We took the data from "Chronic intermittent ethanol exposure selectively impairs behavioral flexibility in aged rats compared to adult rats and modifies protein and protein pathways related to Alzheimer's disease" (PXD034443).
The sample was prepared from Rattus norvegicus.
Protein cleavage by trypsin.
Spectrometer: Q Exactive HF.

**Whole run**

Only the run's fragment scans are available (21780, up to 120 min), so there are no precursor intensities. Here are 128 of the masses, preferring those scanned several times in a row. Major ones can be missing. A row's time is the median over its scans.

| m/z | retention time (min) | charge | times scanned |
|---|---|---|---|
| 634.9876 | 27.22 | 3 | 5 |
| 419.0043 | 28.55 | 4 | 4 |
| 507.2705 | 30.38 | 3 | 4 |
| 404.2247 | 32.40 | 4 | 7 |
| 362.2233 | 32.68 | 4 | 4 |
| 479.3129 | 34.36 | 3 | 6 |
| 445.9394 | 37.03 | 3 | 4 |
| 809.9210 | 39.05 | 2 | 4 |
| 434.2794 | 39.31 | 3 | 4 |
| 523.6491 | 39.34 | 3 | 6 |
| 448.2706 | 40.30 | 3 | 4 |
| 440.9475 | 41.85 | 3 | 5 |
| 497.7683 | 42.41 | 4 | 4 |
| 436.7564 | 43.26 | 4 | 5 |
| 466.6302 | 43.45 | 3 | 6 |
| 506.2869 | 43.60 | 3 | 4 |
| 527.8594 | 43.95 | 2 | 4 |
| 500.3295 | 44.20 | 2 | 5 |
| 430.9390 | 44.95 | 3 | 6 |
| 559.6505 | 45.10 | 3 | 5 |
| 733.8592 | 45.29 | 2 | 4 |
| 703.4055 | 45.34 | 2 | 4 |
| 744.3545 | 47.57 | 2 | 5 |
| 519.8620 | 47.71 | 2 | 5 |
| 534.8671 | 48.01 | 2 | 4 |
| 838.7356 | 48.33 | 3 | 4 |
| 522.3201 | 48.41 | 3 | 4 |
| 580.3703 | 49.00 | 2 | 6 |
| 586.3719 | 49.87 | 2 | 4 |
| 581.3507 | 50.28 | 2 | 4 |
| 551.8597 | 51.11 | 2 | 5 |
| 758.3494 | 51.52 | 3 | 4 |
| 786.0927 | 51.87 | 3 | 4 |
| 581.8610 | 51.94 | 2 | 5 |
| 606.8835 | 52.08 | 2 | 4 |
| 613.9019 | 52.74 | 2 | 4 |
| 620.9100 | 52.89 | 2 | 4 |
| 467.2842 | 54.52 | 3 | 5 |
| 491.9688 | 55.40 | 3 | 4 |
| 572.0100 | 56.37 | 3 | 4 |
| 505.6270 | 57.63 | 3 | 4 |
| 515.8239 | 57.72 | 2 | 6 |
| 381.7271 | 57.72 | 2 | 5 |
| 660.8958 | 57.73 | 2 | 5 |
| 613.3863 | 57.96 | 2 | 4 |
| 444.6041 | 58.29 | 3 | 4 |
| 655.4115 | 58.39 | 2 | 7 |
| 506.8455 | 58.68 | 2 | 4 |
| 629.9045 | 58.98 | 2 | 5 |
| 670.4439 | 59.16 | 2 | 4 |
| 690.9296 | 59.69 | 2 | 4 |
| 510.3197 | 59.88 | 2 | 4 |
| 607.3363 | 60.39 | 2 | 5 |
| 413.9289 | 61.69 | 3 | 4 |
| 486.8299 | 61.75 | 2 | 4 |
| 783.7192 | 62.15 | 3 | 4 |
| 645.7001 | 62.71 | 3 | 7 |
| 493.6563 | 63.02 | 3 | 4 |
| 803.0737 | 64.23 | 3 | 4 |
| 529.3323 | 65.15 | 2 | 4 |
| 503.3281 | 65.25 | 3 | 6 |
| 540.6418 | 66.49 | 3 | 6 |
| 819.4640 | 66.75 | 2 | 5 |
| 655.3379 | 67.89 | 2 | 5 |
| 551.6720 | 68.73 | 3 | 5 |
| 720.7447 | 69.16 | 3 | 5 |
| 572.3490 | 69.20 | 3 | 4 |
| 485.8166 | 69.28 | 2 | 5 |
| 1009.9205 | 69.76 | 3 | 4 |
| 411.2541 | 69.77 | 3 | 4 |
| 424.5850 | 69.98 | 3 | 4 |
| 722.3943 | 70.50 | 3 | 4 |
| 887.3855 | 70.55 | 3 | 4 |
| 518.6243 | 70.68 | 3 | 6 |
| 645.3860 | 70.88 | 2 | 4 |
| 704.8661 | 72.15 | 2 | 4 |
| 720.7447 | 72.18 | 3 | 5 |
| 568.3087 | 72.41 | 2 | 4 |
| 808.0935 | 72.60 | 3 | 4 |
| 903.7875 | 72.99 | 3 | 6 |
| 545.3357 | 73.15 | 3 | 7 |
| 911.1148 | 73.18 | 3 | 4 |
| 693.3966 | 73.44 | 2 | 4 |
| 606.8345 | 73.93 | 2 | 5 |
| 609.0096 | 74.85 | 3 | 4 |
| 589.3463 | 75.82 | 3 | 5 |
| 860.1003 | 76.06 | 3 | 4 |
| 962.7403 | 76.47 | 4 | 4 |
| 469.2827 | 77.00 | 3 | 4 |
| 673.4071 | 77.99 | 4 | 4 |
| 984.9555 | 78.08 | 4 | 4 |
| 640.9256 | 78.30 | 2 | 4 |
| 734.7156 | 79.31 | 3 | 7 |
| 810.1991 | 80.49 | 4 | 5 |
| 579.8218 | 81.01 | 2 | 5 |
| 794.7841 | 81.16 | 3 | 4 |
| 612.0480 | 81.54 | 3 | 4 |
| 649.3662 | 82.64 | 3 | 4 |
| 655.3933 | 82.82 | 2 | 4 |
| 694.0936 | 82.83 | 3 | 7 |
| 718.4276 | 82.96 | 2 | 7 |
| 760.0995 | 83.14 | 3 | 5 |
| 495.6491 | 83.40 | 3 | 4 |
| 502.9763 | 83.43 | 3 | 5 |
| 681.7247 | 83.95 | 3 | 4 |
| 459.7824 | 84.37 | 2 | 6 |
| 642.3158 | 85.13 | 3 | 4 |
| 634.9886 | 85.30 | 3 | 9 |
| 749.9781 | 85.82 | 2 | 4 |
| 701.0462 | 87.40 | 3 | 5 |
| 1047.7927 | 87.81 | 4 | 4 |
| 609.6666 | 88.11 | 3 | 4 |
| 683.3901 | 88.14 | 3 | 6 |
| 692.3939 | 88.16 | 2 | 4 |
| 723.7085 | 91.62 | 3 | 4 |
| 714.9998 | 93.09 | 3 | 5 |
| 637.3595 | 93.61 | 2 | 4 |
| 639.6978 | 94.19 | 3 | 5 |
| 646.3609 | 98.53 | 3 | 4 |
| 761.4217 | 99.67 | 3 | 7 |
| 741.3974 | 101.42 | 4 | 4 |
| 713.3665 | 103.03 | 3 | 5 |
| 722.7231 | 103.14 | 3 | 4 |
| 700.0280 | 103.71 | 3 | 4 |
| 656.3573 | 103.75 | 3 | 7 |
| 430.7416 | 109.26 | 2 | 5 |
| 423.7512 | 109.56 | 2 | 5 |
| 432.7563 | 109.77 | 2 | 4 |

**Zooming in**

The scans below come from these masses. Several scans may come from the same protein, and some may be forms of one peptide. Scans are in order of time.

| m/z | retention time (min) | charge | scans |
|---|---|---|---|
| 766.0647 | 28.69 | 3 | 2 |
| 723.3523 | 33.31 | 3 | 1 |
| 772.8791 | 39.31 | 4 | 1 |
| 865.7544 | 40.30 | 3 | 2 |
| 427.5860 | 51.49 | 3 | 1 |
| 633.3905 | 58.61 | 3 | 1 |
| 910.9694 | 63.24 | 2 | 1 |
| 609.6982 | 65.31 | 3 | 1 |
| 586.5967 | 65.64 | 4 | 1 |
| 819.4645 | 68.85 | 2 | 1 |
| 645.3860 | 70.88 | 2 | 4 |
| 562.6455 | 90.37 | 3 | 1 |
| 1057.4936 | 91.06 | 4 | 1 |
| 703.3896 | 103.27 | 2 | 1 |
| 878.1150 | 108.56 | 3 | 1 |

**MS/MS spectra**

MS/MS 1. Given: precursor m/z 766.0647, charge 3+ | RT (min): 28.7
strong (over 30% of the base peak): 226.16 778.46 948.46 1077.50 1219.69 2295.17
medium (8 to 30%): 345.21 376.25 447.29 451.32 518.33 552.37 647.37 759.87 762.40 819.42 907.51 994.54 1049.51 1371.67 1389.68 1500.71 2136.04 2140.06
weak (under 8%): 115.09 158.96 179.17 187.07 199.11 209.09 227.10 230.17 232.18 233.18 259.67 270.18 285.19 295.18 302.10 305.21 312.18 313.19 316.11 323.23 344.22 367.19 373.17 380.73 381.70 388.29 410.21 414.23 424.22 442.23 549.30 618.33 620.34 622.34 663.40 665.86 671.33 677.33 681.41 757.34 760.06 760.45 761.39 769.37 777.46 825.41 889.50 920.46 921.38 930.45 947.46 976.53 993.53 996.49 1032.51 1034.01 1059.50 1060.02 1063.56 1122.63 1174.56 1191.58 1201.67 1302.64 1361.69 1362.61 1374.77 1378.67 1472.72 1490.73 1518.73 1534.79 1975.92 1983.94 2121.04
Suggested sequence: AAAEDGEEPK[TMTpro]SEPETK[TMTpro], probability 0.90
Peak identities:
- 115.09: a2
- 302.10: EDG internal
- 305.21: intact tag
- 316.11: AED internal
- 380.73: y4-H2O++
- 451.32: y1
- 552.37: y2
- 663.40: y3-H2O
- 681.41: y3
- 759.87: b12++
- 760.06: prec-H2O+++
- 760.45: y4-H2O
- 778.46: y4
- 889.50: y5-H2O
- 907.51: y5
- 976.53: y6-H2O
- 994.54: y6
- 1302.64: b10
- 1361.69: a11
- 1371.67: b11-H2O
- 1389.68: b11
- 1490.73: a12
- 1500.71: b12-H2O
- 1518.73: b12

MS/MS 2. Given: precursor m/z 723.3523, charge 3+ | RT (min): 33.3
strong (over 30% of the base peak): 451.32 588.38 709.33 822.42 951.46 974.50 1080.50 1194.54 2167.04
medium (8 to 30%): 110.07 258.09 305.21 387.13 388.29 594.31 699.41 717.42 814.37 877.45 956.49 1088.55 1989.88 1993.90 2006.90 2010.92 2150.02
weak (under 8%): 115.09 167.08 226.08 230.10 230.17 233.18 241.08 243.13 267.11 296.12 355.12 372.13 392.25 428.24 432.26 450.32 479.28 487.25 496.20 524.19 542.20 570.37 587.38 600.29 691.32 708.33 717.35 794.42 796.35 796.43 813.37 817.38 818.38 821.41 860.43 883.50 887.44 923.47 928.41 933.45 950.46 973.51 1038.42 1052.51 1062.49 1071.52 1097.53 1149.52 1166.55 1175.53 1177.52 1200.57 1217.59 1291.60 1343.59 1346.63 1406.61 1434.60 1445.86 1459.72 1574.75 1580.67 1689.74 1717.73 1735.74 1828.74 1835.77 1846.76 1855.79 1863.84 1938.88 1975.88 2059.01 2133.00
Suggested sequence: [TMTpro]-SSDDLEENPC[Carbamidomethyl]EHK[TMTpro], probability 0.99
Peak identities:
- 110.07: immonium H
- 230.10: PC[Carbamidomethyl]-CO internal
- 243.13: LE internal
- 258.09: PC[Carbamidomethyl] internal
- 267.11: EH internal
- 305.21: intact tag
- 372.13: NPC[Carbamidomethyl] internal
- 387.13: PC[Carbamidomethyl]E internal
- 392.25: b1
- 451.32: y1
- 479.28: b2
- 524.19: PC[Carbamidomethyl]EH internal
- 570.37: y2-H2O
- 588.38: y2
- 594.31: b3
- 600.29: y7-H2O++
- 691.32: b4-H2O
- 699.41: y3-H2O
- 709.33: b4
- 717.35: prec-H2O+++
- 717.42: y3
- 794.42: a5
- 822.42: b5
- 860.43: y4-NH3
- 877.45: y4
- 923.47: a6
- 933.45: b6-H2O
- 951.46: b6
- 956.49: y5-H2O
- 974.50: y5
- 1052.51: a7
- 1062.49: b7-H2O
- 1071.52: y6-NH3
- 1080.50: b7
- 1088.55: y6
- 1166.55: a8
- 1177.52: b8-NH3
- 1194.54: b8
- 1200.57: y7-NH3
- 1217.59: y7
- 1291.60: b9
- 1346.63: y8
- 1434.60: b10-NH3
- 1459.72: y9
- 1574.75: y10
- 1580.67: b11
- 1689.74: a12
- 1717.73: b12

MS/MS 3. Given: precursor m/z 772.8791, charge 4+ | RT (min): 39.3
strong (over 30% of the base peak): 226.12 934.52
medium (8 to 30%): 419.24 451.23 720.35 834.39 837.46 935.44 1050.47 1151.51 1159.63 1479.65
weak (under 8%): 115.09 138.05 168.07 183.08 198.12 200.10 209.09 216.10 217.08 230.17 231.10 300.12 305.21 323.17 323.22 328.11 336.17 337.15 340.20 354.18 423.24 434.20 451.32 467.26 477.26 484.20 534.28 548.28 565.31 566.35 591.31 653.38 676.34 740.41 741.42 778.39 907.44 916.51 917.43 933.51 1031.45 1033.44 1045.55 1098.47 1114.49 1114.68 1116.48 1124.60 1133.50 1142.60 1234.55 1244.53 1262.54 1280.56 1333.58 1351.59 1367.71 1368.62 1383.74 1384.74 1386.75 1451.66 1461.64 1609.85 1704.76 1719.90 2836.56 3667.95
Suggested sequence: [TMTpro]-DGGGENTDTEAQPQPQPQPPSSN[Deamidated]K[TMTpro], probability 0.99
Peak identities:
- 198.12: QP-CO internal
- 200.10: AQ internal
- 216.10: NT internal
- 217.08: TD internal
- 226.12: QP internal
- 231.10: TE internal
- 305.21: intact tag
- 323.17: PQP internal
- 354.18: QPQ internal
- 419.24: y5++
- 451.23: QPQP internal
- 451.32: y1
- 477.26: b2
- 484.20: PPSSN[Deamidated] internal
- 534.28: b3
- 548.28: PQPQP internal
- 566.35: y2
- 591.31: b4
- 653.38: y3
- 676.34: PQPQPQ internal
- 720.35: b5
- 740.41: y4
- 834.39: b6
- 837.46: y5
- 907.44: a7
- 916.51: y6-H2O
- 917.43: b7-H2O
- 934.52: y6
- 935.44: b7
- 1033.44: b8-NH3
- 1045.55: y7-NH3
- 1050.47: b8
- 1133.50: b9-H2O
- 1142.60: y8-NH3
- 1151.51: b9
- 1159.63: y8
- 1262.54: b10-H2O
- 1280.56: b10
- 1333.58: b11-H2O
- 1351.59: b11
- 1367.71: y10-NH3
- 1384.74: y10
- 1451.66: a12
- 1461.64: b12-H2O
- 1479.65: b12
- 1609.85: y12
- 1704.76: b14
- 1719.90: y13-H2O

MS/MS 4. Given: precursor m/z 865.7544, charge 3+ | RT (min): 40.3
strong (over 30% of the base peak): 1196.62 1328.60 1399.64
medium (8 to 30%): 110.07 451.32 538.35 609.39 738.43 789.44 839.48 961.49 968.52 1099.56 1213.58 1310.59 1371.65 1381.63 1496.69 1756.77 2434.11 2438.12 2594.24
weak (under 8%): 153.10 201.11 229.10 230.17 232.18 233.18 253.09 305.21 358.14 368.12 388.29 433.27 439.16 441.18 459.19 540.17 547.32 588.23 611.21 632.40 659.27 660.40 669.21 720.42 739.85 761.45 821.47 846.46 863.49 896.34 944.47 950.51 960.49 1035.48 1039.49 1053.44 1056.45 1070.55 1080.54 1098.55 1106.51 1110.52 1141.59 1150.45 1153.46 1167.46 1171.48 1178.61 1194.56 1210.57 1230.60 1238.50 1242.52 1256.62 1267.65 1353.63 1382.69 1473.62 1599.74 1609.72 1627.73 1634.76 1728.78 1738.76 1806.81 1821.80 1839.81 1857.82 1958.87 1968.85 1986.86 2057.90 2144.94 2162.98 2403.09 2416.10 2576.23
Suggested sequence: [TMTpro]-QNLEGDHN[Deamidated]DAPMETEASK[TMTpro], probability 0.99
Peak identities:
- 110.07: immonium H
- 201.11: PM-CO internal
- 229.10: PM internal
- 253.09: DH internal
- 305.21: intact tag
- 358.14: PME internal
- 368.12: DHN[Deamidated] internal
- 433.27: b1
- 439.16: EGDH internal
- 451.32: y1
- 459.19: PMET internal
- 538.35: y2
- 547.32: b2
- 588.23: PMETE internal
- 609.39: y3
- 632.40: a3
- 659.27: PMETEA internal
- 660.40: b3
- 720.42: y4-H2O
- 738.43: y4
- 739.85: b11-H2O++
- 761.45: a4
- 789.44: b4
- 821.47: y5-H2O
- 839.48: y5
- 846.46: b5
- 944.47: b6-NH3
- 950.51: y6-H2O
- 961.49: b6
- 968.52: y6
- 1070.55: a7
- 1080.54: b7-H2O
- 1098.55: b7
- 1099.56: y7
- 1178.61: y8-H2O
- 1196.62: y8
- 1213.58: b8
- 1267.65: y9
- 1310.59: b9-H2O
- 1328.60: b9
- 1371.65: a10
- 1381.63: b10-H2O
- 1382.69: y10
- 1399.64: b10
- 1496.69: b11
- 1599.74: a12
- 1609.72: b12-H2O
- 1627.73: b12
- 1634.76: y12
- 1728.78: a13
- 1738.76: b13-H2O
- 1756.77: b13
- 1806.81: y14
- 1839.81: b14-H2O
- 1857.82: b14
- 1958.87: a15
- 1968.85: b15-H2O
- 1986.86: b15
- 2057.90: b16
- 2144.94: b17
- 2162.98: y17

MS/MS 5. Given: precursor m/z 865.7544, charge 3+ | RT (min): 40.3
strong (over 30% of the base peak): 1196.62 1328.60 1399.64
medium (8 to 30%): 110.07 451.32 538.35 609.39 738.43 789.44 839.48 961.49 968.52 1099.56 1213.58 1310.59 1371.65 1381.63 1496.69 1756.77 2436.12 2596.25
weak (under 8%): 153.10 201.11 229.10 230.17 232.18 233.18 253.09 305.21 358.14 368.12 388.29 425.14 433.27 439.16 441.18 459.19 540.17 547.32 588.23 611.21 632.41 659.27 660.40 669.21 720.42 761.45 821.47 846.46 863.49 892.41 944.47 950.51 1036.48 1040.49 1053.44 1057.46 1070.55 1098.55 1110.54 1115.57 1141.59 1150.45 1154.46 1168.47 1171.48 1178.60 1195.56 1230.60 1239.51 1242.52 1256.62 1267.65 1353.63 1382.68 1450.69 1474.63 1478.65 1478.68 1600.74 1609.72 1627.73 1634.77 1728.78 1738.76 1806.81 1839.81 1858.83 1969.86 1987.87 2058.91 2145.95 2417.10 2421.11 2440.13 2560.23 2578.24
The same precursor as scan 4 and at about the same time. The peaks in common include scan 4's y5, y6, y7, y8, y9, y10, y12 and y14.
Suggested sequence: [TMTpro]-QNLEGDHN[Deamidated]DAPMETEASK[TMTpro], probability 0.99
Peak identities:
- 110.07: immonium H
- 201.11: PM-CO internal
- 229.10: PM internal
- 253.09: DH internal
- 305.21: intact tag
- 358.14: PME internal
- 368.12: DHN[Deamidated] internal
- 425.14: GDHN[Deamidated] internal
- 433.27: b1
- 439.16: EGDH internal
- 451.32: y1
- 459.19: PMET internal
- 538.35: y2
- 547.32: b2
- 588.23: PMETE internal
- 609.39: y3
- 632.41: a3
- 659.27: PMETEA internal
- 660.40: b3
- 720.42: y4-H2O
- 738.43: y4
- 761.45: a4
- 789.44: b4
- 821.47: y5-H2O
- 839.48: y5
- 846.46: b5
- 944.47: b6-NH3
- 950.51: y6-H2O
- 961.49: b6
- 968.52: y6
- 1070.55: a7
- 1098.55: b7
- 1099.56: y7
- 1178.60: y8-H2O
- 1195.56: b8-H2O
- 1196.62: y8
- 1213.58: b8
- 1267.65: y9
- 1310.59: b9-H2O
- 1328.60: b9
- 1371.65: a10
- 1381.63: b10-H2O
- 1382.68: y10
- 1399.64: b10
- 1478.68: b11-H2O
- 1496.69: b11
- 1609.72: b12-H2O
- 1627.73: b12
- 1634.77: y12
- 1728.78: a13
- 1738.76: b13-H2O
- 1756.77: b13
- 1806.81: y14
- 1839.81: b14-H2O
- 1969.86: b15-NH3
- 2145.95: y17-NH3

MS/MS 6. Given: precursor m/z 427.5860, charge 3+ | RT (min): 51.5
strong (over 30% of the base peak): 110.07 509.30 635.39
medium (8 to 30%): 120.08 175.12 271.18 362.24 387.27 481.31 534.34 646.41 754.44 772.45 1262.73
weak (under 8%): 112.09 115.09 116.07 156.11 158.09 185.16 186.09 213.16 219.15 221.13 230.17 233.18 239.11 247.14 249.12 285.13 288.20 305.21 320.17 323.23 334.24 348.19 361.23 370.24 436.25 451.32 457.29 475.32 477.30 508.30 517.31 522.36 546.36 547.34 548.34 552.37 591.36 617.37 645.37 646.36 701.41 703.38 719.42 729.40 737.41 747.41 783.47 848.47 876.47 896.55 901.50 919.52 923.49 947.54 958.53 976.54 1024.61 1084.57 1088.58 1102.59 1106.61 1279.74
Suggested sequence: [TMTpro]-GFHTFVLR, probability 0.99
Peak identities:
- 110.07: immonium H
- 112.09: immonium R-NH3
- 120.08: immonium F
- 158.09: y1-NH3
- 175.12: y1
- 185.16: VL-CO internal
- 213.16: VL internal
- 219.15: FV-CO internal
- 221.13: TF-CO internal
- 239.11: HT internal
- 247.14: FV internal
- 249.12: TF internal
- 271.18: y2-NH3
- 285.13: FH internal
- 288.20: y2
- 305.21: intact tag
- 334.24: a1
- 348.19: TFV internal
- 362.24: b1
- 370.24: y3-NH3
- 387.27: y3
- 481.31: a2
- 509.30: b2
- 517.31: y4-NH3
- 534.34: y4
- 635.39: y5
- 646.36: b3
- 719.42: a4
- 729.40: b4-H2O
- 747.41: b4
- 754.44: y6-H2O
- 772.45: y6
- 876.47: b5-H2O
- 901.50: y7-H2O
- 919.52: y7

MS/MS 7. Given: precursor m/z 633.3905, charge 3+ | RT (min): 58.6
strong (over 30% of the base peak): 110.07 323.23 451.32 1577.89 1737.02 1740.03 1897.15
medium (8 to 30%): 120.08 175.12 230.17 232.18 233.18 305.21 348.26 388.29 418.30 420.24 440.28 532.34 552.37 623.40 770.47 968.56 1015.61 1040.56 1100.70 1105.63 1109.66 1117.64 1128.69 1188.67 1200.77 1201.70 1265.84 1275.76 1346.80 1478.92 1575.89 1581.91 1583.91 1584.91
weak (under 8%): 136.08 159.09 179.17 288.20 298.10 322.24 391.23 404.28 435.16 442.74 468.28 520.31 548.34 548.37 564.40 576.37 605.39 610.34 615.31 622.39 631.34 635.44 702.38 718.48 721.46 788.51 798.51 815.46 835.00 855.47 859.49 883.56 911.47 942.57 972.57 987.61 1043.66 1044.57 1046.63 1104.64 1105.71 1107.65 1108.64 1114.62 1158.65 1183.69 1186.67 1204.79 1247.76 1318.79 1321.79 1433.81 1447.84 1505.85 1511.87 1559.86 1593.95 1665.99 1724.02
Suggested sequence: [TMTpro]-DK[TMTpro]YLFATK[TMTpro], probability 0.99
Peak identities:
- 120.08: immonium F
- 136.08: immonium Y
- 305.21: intact tag
- 420.24: b1
- 451.32: y1
- 552.37: y2
- 605.39: y3-H2O
- 623.40: y3
- 770.47: y4
- 883.56: y5
- 987.61: a3
- 1015.61: b3
- 1046.63: y6
- 1100.70: a4
- 1128.69: b4
- 1247.76: a5
- 1275.76: b5
- 1346.80: b6
- 1447.84: b7
- 1478.92: y7

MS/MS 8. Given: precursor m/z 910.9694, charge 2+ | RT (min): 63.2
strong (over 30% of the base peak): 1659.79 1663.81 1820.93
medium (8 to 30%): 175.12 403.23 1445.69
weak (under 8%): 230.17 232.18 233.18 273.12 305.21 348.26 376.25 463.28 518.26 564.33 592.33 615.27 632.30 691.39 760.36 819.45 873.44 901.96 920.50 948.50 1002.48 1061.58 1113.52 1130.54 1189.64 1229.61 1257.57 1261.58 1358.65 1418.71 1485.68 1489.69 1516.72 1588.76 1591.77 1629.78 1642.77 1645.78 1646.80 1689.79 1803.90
Suggested sequence: [TMTpro]-ASEVQELQNDLDR, probability 0.99
Peak identities:
- 175.12: y1
- 273.12: y2-NH3
- 305.21: intact tag
- 348.26: a1
- 376.25: b1
- 403.23: y3
- 463.28: b2
- 518.26: y4
- 564.33: a3
- 592.33: b3
- 615.27: y5-NH3
- 632.30: y5
- 691.39: b4
- 760.36: y6
- 819.45: b5
- 873.44: y7
- 901.96: prec-H2O++
- 920.50: a6
- 948.50: b6
- 1002.48: y8
- 1061.58: b7
- 1113.52: y9-NH3
- 1130.54: y9
- 1189.64: b8
- 1229.61: y10
- 1358.65: y11
- 1418.71: b10
- 1445.69: y12
- 1629.78: b12-NH3
- 1820.93: prec

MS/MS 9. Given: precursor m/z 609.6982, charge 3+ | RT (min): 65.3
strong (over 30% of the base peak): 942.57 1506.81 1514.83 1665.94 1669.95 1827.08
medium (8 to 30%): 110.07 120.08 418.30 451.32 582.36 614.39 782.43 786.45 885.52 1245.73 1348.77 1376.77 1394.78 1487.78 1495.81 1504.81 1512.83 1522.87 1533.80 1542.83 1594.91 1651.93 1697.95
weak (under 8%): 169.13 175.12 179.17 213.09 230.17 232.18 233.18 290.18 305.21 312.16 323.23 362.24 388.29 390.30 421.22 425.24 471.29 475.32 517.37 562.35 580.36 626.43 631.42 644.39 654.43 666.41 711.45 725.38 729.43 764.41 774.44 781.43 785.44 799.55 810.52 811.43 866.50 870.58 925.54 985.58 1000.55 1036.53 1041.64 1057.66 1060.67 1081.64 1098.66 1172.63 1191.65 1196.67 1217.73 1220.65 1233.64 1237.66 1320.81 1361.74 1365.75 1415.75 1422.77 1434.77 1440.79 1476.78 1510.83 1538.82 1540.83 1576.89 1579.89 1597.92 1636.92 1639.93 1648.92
Suggested sequence: [TMTpro]-GLRPVDVGFMK[TMTpro], probability 0.99
Peak identities:
- 120.08: immonium F
- 305.21: intact tag
- 362.24: b1
- 451.32: y1
- 475.32: b2
- 582.36: y2
- 614.39: b3-NH3
- 631.42: b3
- 711.45: b4-NH3
- 729.43: y3
- 786.45: y4
- 810.52: b5-NH3
- 885.52: y5
- 925.54: b6-NH3
- 942.57: b6
- 1000.55: y6
- 1041.64: b7
- 1081.64: b8-NH3
- 1098.66: b8
- 1196.67: y8
- 1217.73: a9
- 1245.73: b9
- 1348.77: a10
- 1376.77: b10
- 1827.08: prec

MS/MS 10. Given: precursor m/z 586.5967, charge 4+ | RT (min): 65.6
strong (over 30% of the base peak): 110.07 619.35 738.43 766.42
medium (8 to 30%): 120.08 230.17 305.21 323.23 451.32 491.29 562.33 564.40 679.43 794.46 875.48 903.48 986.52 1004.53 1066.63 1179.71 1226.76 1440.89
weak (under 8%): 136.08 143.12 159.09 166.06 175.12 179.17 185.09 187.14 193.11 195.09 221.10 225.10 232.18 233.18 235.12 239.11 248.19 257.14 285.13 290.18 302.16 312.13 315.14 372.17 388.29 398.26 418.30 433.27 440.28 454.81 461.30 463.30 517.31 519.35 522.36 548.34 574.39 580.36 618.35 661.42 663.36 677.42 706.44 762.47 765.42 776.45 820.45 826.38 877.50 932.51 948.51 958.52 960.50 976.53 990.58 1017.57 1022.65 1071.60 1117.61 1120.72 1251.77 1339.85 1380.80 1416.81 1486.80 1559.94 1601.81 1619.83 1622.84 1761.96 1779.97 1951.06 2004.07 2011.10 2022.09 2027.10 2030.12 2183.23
Suggested sequence: [TMTpro]-WAGFHTIK[TMTpro]DDLK[TMTpro], probability 0.99
Peak identities:
- 110.07: immonium H
- 120.08: immonium F
- 159.09: immonium W
- 221.10: HT-H2O internal
- 239.11: HT internal
- 257.14: FH-CO internal
- 285.13: FH internal
- 305.21: intact tag
- 451.32: y1
- 463.30: a1
- 491.29: b1
- 517.31: b8+++
- 548.34: K[TMTpro]D internal
- 562.33: b2
- 564.40: y2
- 619.35: b3
- 661.42: y3-H2O
- 663.36: K[TMTpro]DD internal
- 679.43: y3
- 738.43: a4
- 762.47: TIK[TMTpro]D internal
- 766.42: b4
- 776.45: y4-H2O
- 794.46: y4
- 875.48: a5
- 903.48: b5
- 976.53: a6
- 986.52: b6-H2O
- 1004.53: b6
- 1117.61: b7
- 1226.76: y5
- 1339.85: y6
- 1440.89: y7
- 1559.94: y8-H2O
- 1761.96: b10-H2O
- 1779.97: b10

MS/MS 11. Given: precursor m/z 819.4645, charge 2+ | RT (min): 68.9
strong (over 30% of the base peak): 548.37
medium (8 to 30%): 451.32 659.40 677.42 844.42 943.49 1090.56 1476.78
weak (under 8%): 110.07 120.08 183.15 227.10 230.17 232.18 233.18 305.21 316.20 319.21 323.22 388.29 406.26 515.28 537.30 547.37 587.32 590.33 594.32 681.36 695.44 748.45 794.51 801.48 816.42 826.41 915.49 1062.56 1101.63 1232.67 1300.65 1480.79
Suggested sequence: [TMTpro]-TMGSYVFPK[TMTpro], probability 0.99
Peak identities:
- 120.08: immonium F
- 305.21: intact tag
- 406.26: b1
- 451.32: y1
- 537.30: b2
- 548.37: y2
- 594.32: b3
- 681.36: b4
- 695.44: y3
- 794.51: y4
- 816.42: a5
- 826.41: b5-H2O
- 844.42: b5
- 915.49: a6
- 943.49: b6
- 1062.56: a7
- 1090.56: b7
- 1101.63: y7
- 1232.67: y8

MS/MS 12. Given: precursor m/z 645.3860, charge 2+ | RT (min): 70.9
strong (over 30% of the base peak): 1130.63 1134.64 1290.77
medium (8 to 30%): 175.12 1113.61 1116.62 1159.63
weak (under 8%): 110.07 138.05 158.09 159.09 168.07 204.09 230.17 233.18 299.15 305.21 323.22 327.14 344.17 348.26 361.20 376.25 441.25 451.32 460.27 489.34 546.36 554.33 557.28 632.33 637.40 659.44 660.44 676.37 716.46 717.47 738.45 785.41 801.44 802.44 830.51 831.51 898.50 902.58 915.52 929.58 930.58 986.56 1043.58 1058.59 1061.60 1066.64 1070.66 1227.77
Suggested sequence: [TMTpro]-AIGLGNVWR, probability 0.90
Peak identities:
- 158.09: y1-NH3
- 159.09: immonium W
- 175.12: y1
- 305.21: intact tag
- 344.17: y2-NH3
- 348.26: a1
- 361.20: y2
- 376.25: b1
- 460.27: y3
- 489.34: b2
- 546.36: b3
- 557.28: y4-NH3
- 659.44: b4
- 716.46: b5
- 801.44: y7
- 830.51: b6
- 929.58: b7

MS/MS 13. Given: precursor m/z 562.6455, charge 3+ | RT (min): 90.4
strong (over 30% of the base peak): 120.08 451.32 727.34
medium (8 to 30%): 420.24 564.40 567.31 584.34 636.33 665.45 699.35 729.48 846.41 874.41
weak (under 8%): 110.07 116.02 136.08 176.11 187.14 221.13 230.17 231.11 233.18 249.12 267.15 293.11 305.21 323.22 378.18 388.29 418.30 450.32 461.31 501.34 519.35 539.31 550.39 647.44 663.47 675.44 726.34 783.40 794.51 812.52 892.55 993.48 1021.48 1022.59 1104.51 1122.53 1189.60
Suggested sequence: [TMTpro]-DFC[Carbamidomethyl]FFTIK[TMTpro], probability 0.99
Peak identities:
- 120.08: immonium F
- 221.13: FT-CO internal
- 231.11: FT-H2O internal
- 249.12: FT internal
- 305.21: intact tag
- 420.24: b1
- 451.32: y1
- 539.31: a2
- 564.40: y2
- 567.31: b2
- 647.44: y3-H2O
- 665.45: y3
- 699.35: a3
- 727.34: b3
- 794.51: y4-H2O
- 812.52: y4
- 846.41: a4
- 874.41: b4
- 993.48: a5
- 1021.48: b5
- 1104.51: b6-H2O
- 1122.53: b6

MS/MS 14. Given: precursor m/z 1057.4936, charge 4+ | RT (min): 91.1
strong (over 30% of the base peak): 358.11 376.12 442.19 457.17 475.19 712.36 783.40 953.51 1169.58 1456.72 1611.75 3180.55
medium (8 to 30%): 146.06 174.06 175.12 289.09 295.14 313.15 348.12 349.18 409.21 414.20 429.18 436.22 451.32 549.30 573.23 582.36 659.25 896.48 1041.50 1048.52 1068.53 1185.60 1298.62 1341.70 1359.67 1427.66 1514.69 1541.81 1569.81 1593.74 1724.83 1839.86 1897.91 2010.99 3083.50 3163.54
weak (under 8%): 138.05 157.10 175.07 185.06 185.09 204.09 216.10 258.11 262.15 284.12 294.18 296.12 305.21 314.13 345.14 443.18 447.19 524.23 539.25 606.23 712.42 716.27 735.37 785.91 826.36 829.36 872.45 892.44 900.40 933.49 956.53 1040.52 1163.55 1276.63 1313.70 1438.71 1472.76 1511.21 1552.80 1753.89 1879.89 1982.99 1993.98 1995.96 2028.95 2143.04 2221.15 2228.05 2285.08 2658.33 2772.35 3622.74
Suggested sequence: [Acetyl]-MDSVMPSQEPPVDDK[TMTpro]NDGVDLPSEETDGIAYISSSR, probability 0.99
Peak identities:
- 146.06: a1
- 157.10: GV internal
- 174.06: b1
- 175.07: SS internal
- 175.12: y1
- 185.09: PS internal
- 216.10: SQ internal
- 258.11: QE internal
- 262.15: y2
- 289.09: b2
- 294.18: PPV internal
- 295.14: PSQ-H2O internal
- 296.12: PSE-H2O internal
- 305.21: intact tag
- 313.15: PSQ internal
- 314.13: PSE internal
- 345.14: SQE internal
- 348.12: a3
- 349.18: y3
- 358.11: b3-H2O
- 376.12: b3
- 409.21: PPVD internal
- 436.22: y4
- 442.19: PSQE internal
- 443.18: PSEE internal
- 447.19: a4
- 457.17: b4-H2O
- 475.19: b4
- 524.23: PPVDD internal
- 539.25: PSQEP internal
- 549.30: y5
- 606.23: b5
- 659.25: PSEETD internal
- 712.36: y6
- 783.40: y7
- 896.48: y8
- 953.51: y9
- 956.53: PPVDDK[TMTpro] internal
- 1068.53: y10
- 1169.58: y11
- 1298.62: y12
- 1427.66: y13
- 1514.69: y14
- 1593.74: y15-H2O
- 1611.75: y15
- 1724.83: y16
- 1839.86: y17
- 1995.96: y19
- 2772.35: y23
- 3083.50: y26
- 3163.54: y27-NH3
- 3180.55: y27

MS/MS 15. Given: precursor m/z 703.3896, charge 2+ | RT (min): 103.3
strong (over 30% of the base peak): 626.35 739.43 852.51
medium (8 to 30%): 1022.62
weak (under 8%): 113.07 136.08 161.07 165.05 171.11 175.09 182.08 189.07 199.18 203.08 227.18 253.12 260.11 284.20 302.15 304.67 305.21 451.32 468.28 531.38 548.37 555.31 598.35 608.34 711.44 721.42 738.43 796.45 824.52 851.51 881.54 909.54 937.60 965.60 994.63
Suggested sequence: [TMTpro]-YSALILGMAY, probability 0.99
Peak identities:
- 136.08: immonium Y
- 161.07: GM-CO internal
- 171.11: LG internal
- 175.09: MA-CO internal
- 182.08: y1
- 189.07: GM internal
- 199.18: LI-CO internal
- 203.08: MA internal
- 227.18: LI internal
- 253.12: y2
- 260.11: GMA internal
- 284.20: ILG internal
- 302.15: LGM internal
- 305.21: intact tag
- 468.28: b1
- 555.31: b2
- 598.35: a3
- 608.34: b3-H2O
- 626.35: b3
- 711.44: a4
- 721.42: b4-H2O
- 739.43: b4
- 824.52: a5
- 852.51: b5
- 937.60: a6
- 965.60: b6
- 994.63: a7
- 1022.62: b7

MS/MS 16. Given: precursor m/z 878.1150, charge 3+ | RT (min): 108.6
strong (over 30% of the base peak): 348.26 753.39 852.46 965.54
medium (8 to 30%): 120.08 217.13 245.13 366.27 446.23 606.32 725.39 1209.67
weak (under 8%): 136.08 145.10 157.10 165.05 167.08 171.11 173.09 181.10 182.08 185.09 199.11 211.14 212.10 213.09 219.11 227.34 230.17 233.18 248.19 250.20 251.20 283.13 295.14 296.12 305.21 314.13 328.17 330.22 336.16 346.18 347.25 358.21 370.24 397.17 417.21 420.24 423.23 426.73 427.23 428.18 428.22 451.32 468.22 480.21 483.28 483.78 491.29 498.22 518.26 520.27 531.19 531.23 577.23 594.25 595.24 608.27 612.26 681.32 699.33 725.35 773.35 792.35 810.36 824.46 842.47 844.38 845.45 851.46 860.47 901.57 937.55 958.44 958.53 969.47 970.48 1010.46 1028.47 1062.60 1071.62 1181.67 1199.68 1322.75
Suggested sequence: [TMTpro]-DWFVLPFLPSPDTNPTFATY, probability 0.99
Peak identities:
- 120.08: immonium F
- 136.08: immonium Y
- 145.10: AT-CO internal
- 157.10: PS-CO internal
- 167.08: PS-H2O internal
- 171.11: PT-CO internal
- 173.09: AT internal
- 181.10: PT-H2O internal
- 182.08: y1
- 185.09: PS internal
- 199.11: PT internal
- 211.14: LP internal
- 212.10: NP internal
- 213.09: PD internal
- 217.13: PF-CO internal
- 219.11: FA internal
- 245.13: PF internal
- 283.13: y2
- 296.12: PDT-H2O internal
- 305.21: intact tag
- 314.13: PDT internal
- 328.17: PTF-H2O internal
- 336.16: y3-H2O
- 346.18: PTF internal
- 358.21: LPF internal
- 397.17: PSPD internal
- 417.21: PTFA internal
- 420.24: b1
- 428.18: PDTN internal
- 498.22: PSPDT internal
- 518.26: PTFAT internal
- 606.32: b2
- 612.26: PSPDTN internal
- 681.32: y6-H2O
- 699.33: y6
- 725.39: a3
- 753.39: b3
- 824.46: a4
- 852.46: b4
- 937.55: a5
- 965.54: b5
- 1062.60: b6
- 1181.67: a7
- 1209.67: b7
- 1322.75: b8

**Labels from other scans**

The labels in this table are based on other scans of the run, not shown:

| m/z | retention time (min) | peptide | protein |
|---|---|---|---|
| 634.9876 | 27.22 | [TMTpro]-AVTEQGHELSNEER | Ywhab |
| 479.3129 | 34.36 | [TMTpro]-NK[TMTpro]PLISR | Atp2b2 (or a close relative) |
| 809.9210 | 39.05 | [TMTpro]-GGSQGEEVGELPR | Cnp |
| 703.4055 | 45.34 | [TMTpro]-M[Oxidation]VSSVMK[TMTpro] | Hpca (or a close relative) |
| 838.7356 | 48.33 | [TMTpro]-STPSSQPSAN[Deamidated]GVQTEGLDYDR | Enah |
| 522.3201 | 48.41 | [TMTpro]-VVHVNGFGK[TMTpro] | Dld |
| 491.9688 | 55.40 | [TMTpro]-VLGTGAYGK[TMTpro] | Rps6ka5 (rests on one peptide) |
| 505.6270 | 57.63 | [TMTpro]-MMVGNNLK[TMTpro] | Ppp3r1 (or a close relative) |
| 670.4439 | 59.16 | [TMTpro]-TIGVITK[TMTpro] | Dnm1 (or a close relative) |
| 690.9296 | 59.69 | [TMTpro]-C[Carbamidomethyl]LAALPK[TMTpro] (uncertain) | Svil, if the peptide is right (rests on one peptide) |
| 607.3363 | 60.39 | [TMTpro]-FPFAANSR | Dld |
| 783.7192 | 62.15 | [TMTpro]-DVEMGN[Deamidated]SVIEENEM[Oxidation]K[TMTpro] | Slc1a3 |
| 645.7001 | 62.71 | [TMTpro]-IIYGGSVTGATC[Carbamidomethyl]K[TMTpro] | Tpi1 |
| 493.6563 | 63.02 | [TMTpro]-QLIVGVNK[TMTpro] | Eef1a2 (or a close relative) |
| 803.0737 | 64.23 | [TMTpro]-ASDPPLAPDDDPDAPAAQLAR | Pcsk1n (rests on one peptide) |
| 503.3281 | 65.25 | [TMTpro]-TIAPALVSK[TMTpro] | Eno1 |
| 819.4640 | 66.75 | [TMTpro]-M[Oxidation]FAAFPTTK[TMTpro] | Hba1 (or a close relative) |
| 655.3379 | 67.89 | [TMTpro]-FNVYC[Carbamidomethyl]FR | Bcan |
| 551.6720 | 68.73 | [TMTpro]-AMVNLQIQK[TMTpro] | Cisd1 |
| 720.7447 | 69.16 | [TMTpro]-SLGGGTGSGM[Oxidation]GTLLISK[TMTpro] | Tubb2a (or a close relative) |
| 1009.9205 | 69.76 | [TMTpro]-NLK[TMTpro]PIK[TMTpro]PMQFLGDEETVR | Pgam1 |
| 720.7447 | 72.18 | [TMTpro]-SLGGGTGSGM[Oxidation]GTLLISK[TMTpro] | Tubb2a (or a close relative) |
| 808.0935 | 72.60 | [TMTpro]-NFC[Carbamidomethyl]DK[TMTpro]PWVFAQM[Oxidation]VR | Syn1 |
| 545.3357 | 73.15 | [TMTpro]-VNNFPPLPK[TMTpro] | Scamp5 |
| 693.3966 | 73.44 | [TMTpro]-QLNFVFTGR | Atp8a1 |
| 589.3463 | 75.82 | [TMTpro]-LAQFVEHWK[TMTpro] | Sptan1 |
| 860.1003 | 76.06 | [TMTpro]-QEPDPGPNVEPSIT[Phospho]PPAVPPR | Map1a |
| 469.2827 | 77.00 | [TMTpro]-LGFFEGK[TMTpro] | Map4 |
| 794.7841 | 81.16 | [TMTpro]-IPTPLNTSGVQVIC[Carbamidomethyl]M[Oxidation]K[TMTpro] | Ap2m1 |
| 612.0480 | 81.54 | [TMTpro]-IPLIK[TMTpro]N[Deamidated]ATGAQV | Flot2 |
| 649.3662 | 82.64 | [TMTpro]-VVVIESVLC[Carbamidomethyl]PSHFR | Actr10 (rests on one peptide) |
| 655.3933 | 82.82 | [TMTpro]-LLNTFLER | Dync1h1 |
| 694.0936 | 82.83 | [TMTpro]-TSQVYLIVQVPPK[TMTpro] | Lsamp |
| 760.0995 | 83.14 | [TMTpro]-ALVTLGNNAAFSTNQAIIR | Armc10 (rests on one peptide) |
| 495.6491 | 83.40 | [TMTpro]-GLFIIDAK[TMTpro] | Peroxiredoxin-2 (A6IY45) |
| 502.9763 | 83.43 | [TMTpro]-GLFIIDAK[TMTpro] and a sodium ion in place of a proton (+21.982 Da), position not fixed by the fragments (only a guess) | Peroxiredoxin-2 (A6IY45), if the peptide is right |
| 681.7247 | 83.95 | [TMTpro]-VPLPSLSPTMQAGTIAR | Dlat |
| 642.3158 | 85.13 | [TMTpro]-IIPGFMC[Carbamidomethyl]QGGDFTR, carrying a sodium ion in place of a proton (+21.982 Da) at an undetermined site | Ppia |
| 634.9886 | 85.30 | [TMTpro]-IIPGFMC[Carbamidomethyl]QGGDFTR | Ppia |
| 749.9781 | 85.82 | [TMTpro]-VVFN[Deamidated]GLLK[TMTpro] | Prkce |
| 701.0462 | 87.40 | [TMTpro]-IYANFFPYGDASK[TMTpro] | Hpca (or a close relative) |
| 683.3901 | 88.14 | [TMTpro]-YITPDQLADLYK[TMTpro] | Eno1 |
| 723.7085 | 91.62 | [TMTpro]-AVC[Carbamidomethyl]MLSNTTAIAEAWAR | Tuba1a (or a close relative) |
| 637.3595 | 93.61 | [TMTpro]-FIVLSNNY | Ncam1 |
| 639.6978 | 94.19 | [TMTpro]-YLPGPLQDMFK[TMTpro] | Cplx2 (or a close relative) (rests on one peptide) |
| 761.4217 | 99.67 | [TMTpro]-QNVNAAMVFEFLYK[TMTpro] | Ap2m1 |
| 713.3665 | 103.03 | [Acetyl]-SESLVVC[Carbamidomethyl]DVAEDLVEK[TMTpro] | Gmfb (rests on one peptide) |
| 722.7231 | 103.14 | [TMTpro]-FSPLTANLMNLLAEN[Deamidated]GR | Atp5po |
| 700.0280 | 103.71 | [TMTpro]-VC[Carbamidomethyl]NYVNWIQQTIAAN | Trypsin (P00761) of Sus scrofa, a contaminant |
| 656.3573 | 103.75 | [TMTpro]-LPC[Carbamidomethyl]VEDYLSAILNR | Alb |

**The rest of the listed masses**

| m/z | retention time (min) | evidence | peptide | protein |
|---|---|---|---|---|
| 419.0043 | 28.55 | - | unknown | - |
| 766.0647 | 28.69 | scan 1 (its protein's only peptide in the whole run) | AAAEDGEEPK[TMTpro]SEPETK[TMTpro] | Apex1 (rests on one peptide) |
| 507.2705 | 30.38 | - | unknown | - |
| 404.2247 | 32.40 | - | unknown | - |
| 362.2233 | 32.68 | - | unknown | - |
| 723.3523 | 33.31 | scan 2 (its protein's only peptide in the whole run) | [TMTpro]-SSDDLEENPC[Carbamidomethyl]EHK[TMTpro] | Clmn (rests on one peptide) |
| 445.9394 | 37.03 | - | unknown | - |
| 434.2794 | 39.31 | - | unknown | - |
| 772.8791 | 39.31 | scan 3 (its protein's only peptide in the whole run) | [TMTpro]-DGGGENTDTEAQPQPQPQPPSSN[Deamidated]K[TMTpro] | Ppp2r5d (rests on one peptide) |
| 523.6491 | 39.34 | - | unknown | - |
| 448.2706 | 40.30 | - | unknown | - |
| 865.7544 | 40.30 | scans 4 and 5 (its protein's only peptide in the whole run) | [TMTpro]-QNLEGDHN[Deamidated]DAPMETEASK[TMTpro] | Hspa4l (rests on one peptide) |
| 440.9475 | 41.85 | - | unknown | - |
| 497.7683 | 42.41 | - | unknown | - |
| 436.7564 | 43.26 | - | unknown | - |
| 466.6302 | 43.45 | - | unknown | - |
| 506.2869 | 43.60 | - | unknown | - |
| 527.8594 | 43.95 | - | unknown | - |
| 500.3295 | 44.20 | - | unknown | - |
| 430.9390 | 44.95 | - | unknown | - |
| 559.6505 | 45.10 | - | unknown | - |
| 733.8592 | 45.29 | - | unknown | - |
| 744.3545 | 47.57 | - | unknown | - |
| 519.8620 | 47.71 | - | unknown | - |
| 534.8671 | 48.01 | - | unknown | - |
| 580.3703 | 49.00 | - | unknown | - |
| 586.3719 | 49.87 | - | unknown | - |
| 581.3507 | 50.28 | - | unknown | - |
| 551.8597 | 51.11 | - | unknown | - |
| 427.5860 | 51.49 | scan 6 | [TMTpro]-GFHTFVLR | Ampd2 |
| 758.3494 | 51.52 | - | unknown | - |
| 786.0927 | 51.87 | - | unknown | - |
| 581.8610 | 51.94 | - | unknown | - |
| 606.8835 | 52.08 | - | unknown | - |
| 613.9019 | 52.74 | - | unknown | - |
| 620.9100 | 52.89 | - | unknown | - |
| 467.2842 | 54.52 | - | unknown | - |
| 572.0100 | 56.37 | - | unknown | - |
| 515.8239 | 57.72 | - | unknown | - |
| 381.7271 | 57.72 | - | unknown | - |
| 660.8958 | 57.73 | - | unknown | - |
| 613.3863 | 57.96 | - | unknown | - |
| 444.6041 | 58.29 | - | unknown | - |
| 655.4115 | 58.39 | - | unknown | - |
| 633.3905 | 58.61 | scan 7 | [TMTpro]-DK[TMTpro]YLFATK[TMTpro] | Sorl1 |
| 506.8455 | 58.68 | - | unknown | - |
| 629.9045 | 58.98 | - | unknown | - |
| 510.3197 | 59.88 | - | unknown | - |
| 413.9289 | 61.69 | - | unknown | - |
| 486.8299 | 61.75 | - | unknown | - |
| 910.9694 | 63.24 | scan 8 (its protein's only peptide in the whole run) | [TMTpro]-ASEVQELQNDLDR | Eps15l1 (rests on one peptide) |
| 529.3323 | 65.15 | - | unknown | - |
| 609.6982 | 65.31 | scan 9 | [TMTpro]-GLRPVDVGFMK[TMTpro] | Septin5 |
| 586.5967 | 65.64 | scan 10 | [TMTpro]-WAGFHTIK[TMTpro]DDLK[TMTpro] | Sugp2 |
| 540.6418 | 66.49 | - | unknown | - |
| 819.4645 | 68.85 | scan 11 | [TMTpro]-TMGSYVFPK[TMTpro] | Slc6a1 |
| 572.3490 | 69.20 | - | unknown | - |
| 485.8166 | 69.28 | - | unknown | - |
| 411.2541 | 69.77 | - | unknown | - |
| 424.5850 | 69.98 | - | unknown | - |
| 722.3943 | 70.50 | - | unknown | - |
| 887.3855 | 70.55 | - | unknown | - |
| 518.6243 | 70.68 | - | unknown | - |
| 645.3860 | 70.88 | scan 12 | [TMTpro]-AIGLGNVWR | Slc6a1 |
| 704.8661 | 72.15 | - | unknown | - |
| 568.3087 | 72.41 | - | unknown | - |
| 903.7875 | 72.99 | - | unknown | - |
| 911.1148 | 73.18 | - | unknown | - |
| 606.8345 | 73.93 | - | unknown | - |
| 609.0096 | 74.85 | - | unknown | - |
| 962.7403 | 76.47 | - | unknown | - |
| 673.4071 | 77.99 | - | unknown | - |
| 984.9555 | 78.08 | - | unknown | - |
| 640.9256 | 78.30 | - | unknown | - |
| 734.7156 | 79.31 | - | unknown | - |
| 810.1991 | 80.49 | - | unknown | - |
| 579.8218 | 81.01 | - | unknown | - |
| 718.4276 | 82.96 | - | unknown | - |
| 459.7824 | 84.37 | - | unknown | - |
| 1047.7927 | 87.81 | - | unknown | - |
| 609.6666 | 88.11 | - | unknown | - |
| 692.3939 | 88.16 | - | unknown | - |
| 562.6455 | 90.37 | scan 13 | [TMTpro]-DFC[Carbamidomethyl]FFTIK[TMTpro] | Sugp2 |
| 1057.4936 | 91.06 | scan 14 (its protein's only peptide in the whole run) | [Acetyl]-MDSVMPSQEPPVDDK[TMTpro]NDGVDLPSEETDGIAYISSSR | Prkcz (rests on one peptide) |
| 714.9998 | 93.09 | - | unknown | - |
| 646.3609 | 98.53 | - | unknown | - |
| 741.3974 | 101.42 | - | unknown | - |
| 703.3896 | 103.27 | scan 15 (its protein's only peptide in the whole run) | [TMTpro]-YSALILGMAY | Atp5me (rests on one peptide) |
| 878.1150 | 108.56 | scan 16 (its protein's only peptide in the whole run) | [TMTpro]-DWFVLPFLPSPDTNPTFATY | Wdr91 (rests on one peptide) |
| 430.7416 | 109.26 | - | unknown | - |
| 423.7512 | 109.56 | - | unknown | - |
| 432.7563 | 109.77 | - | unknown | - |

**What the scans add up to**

- Scans 10 and 13: 2 peptides of Splicing factor, arginine/serine-rich 14 (Predicted) (Sugp2, A6KA71). These scans cover residues 325-336 and 369-376 of its 1068 residues.
- Scans 11 and 12: 2 peptides of Sodium- and chloride-dependent GABA transporter 1 (Slc6a1, P23978). These scans cover residues 61-69 and 523-531 of its 599 residues.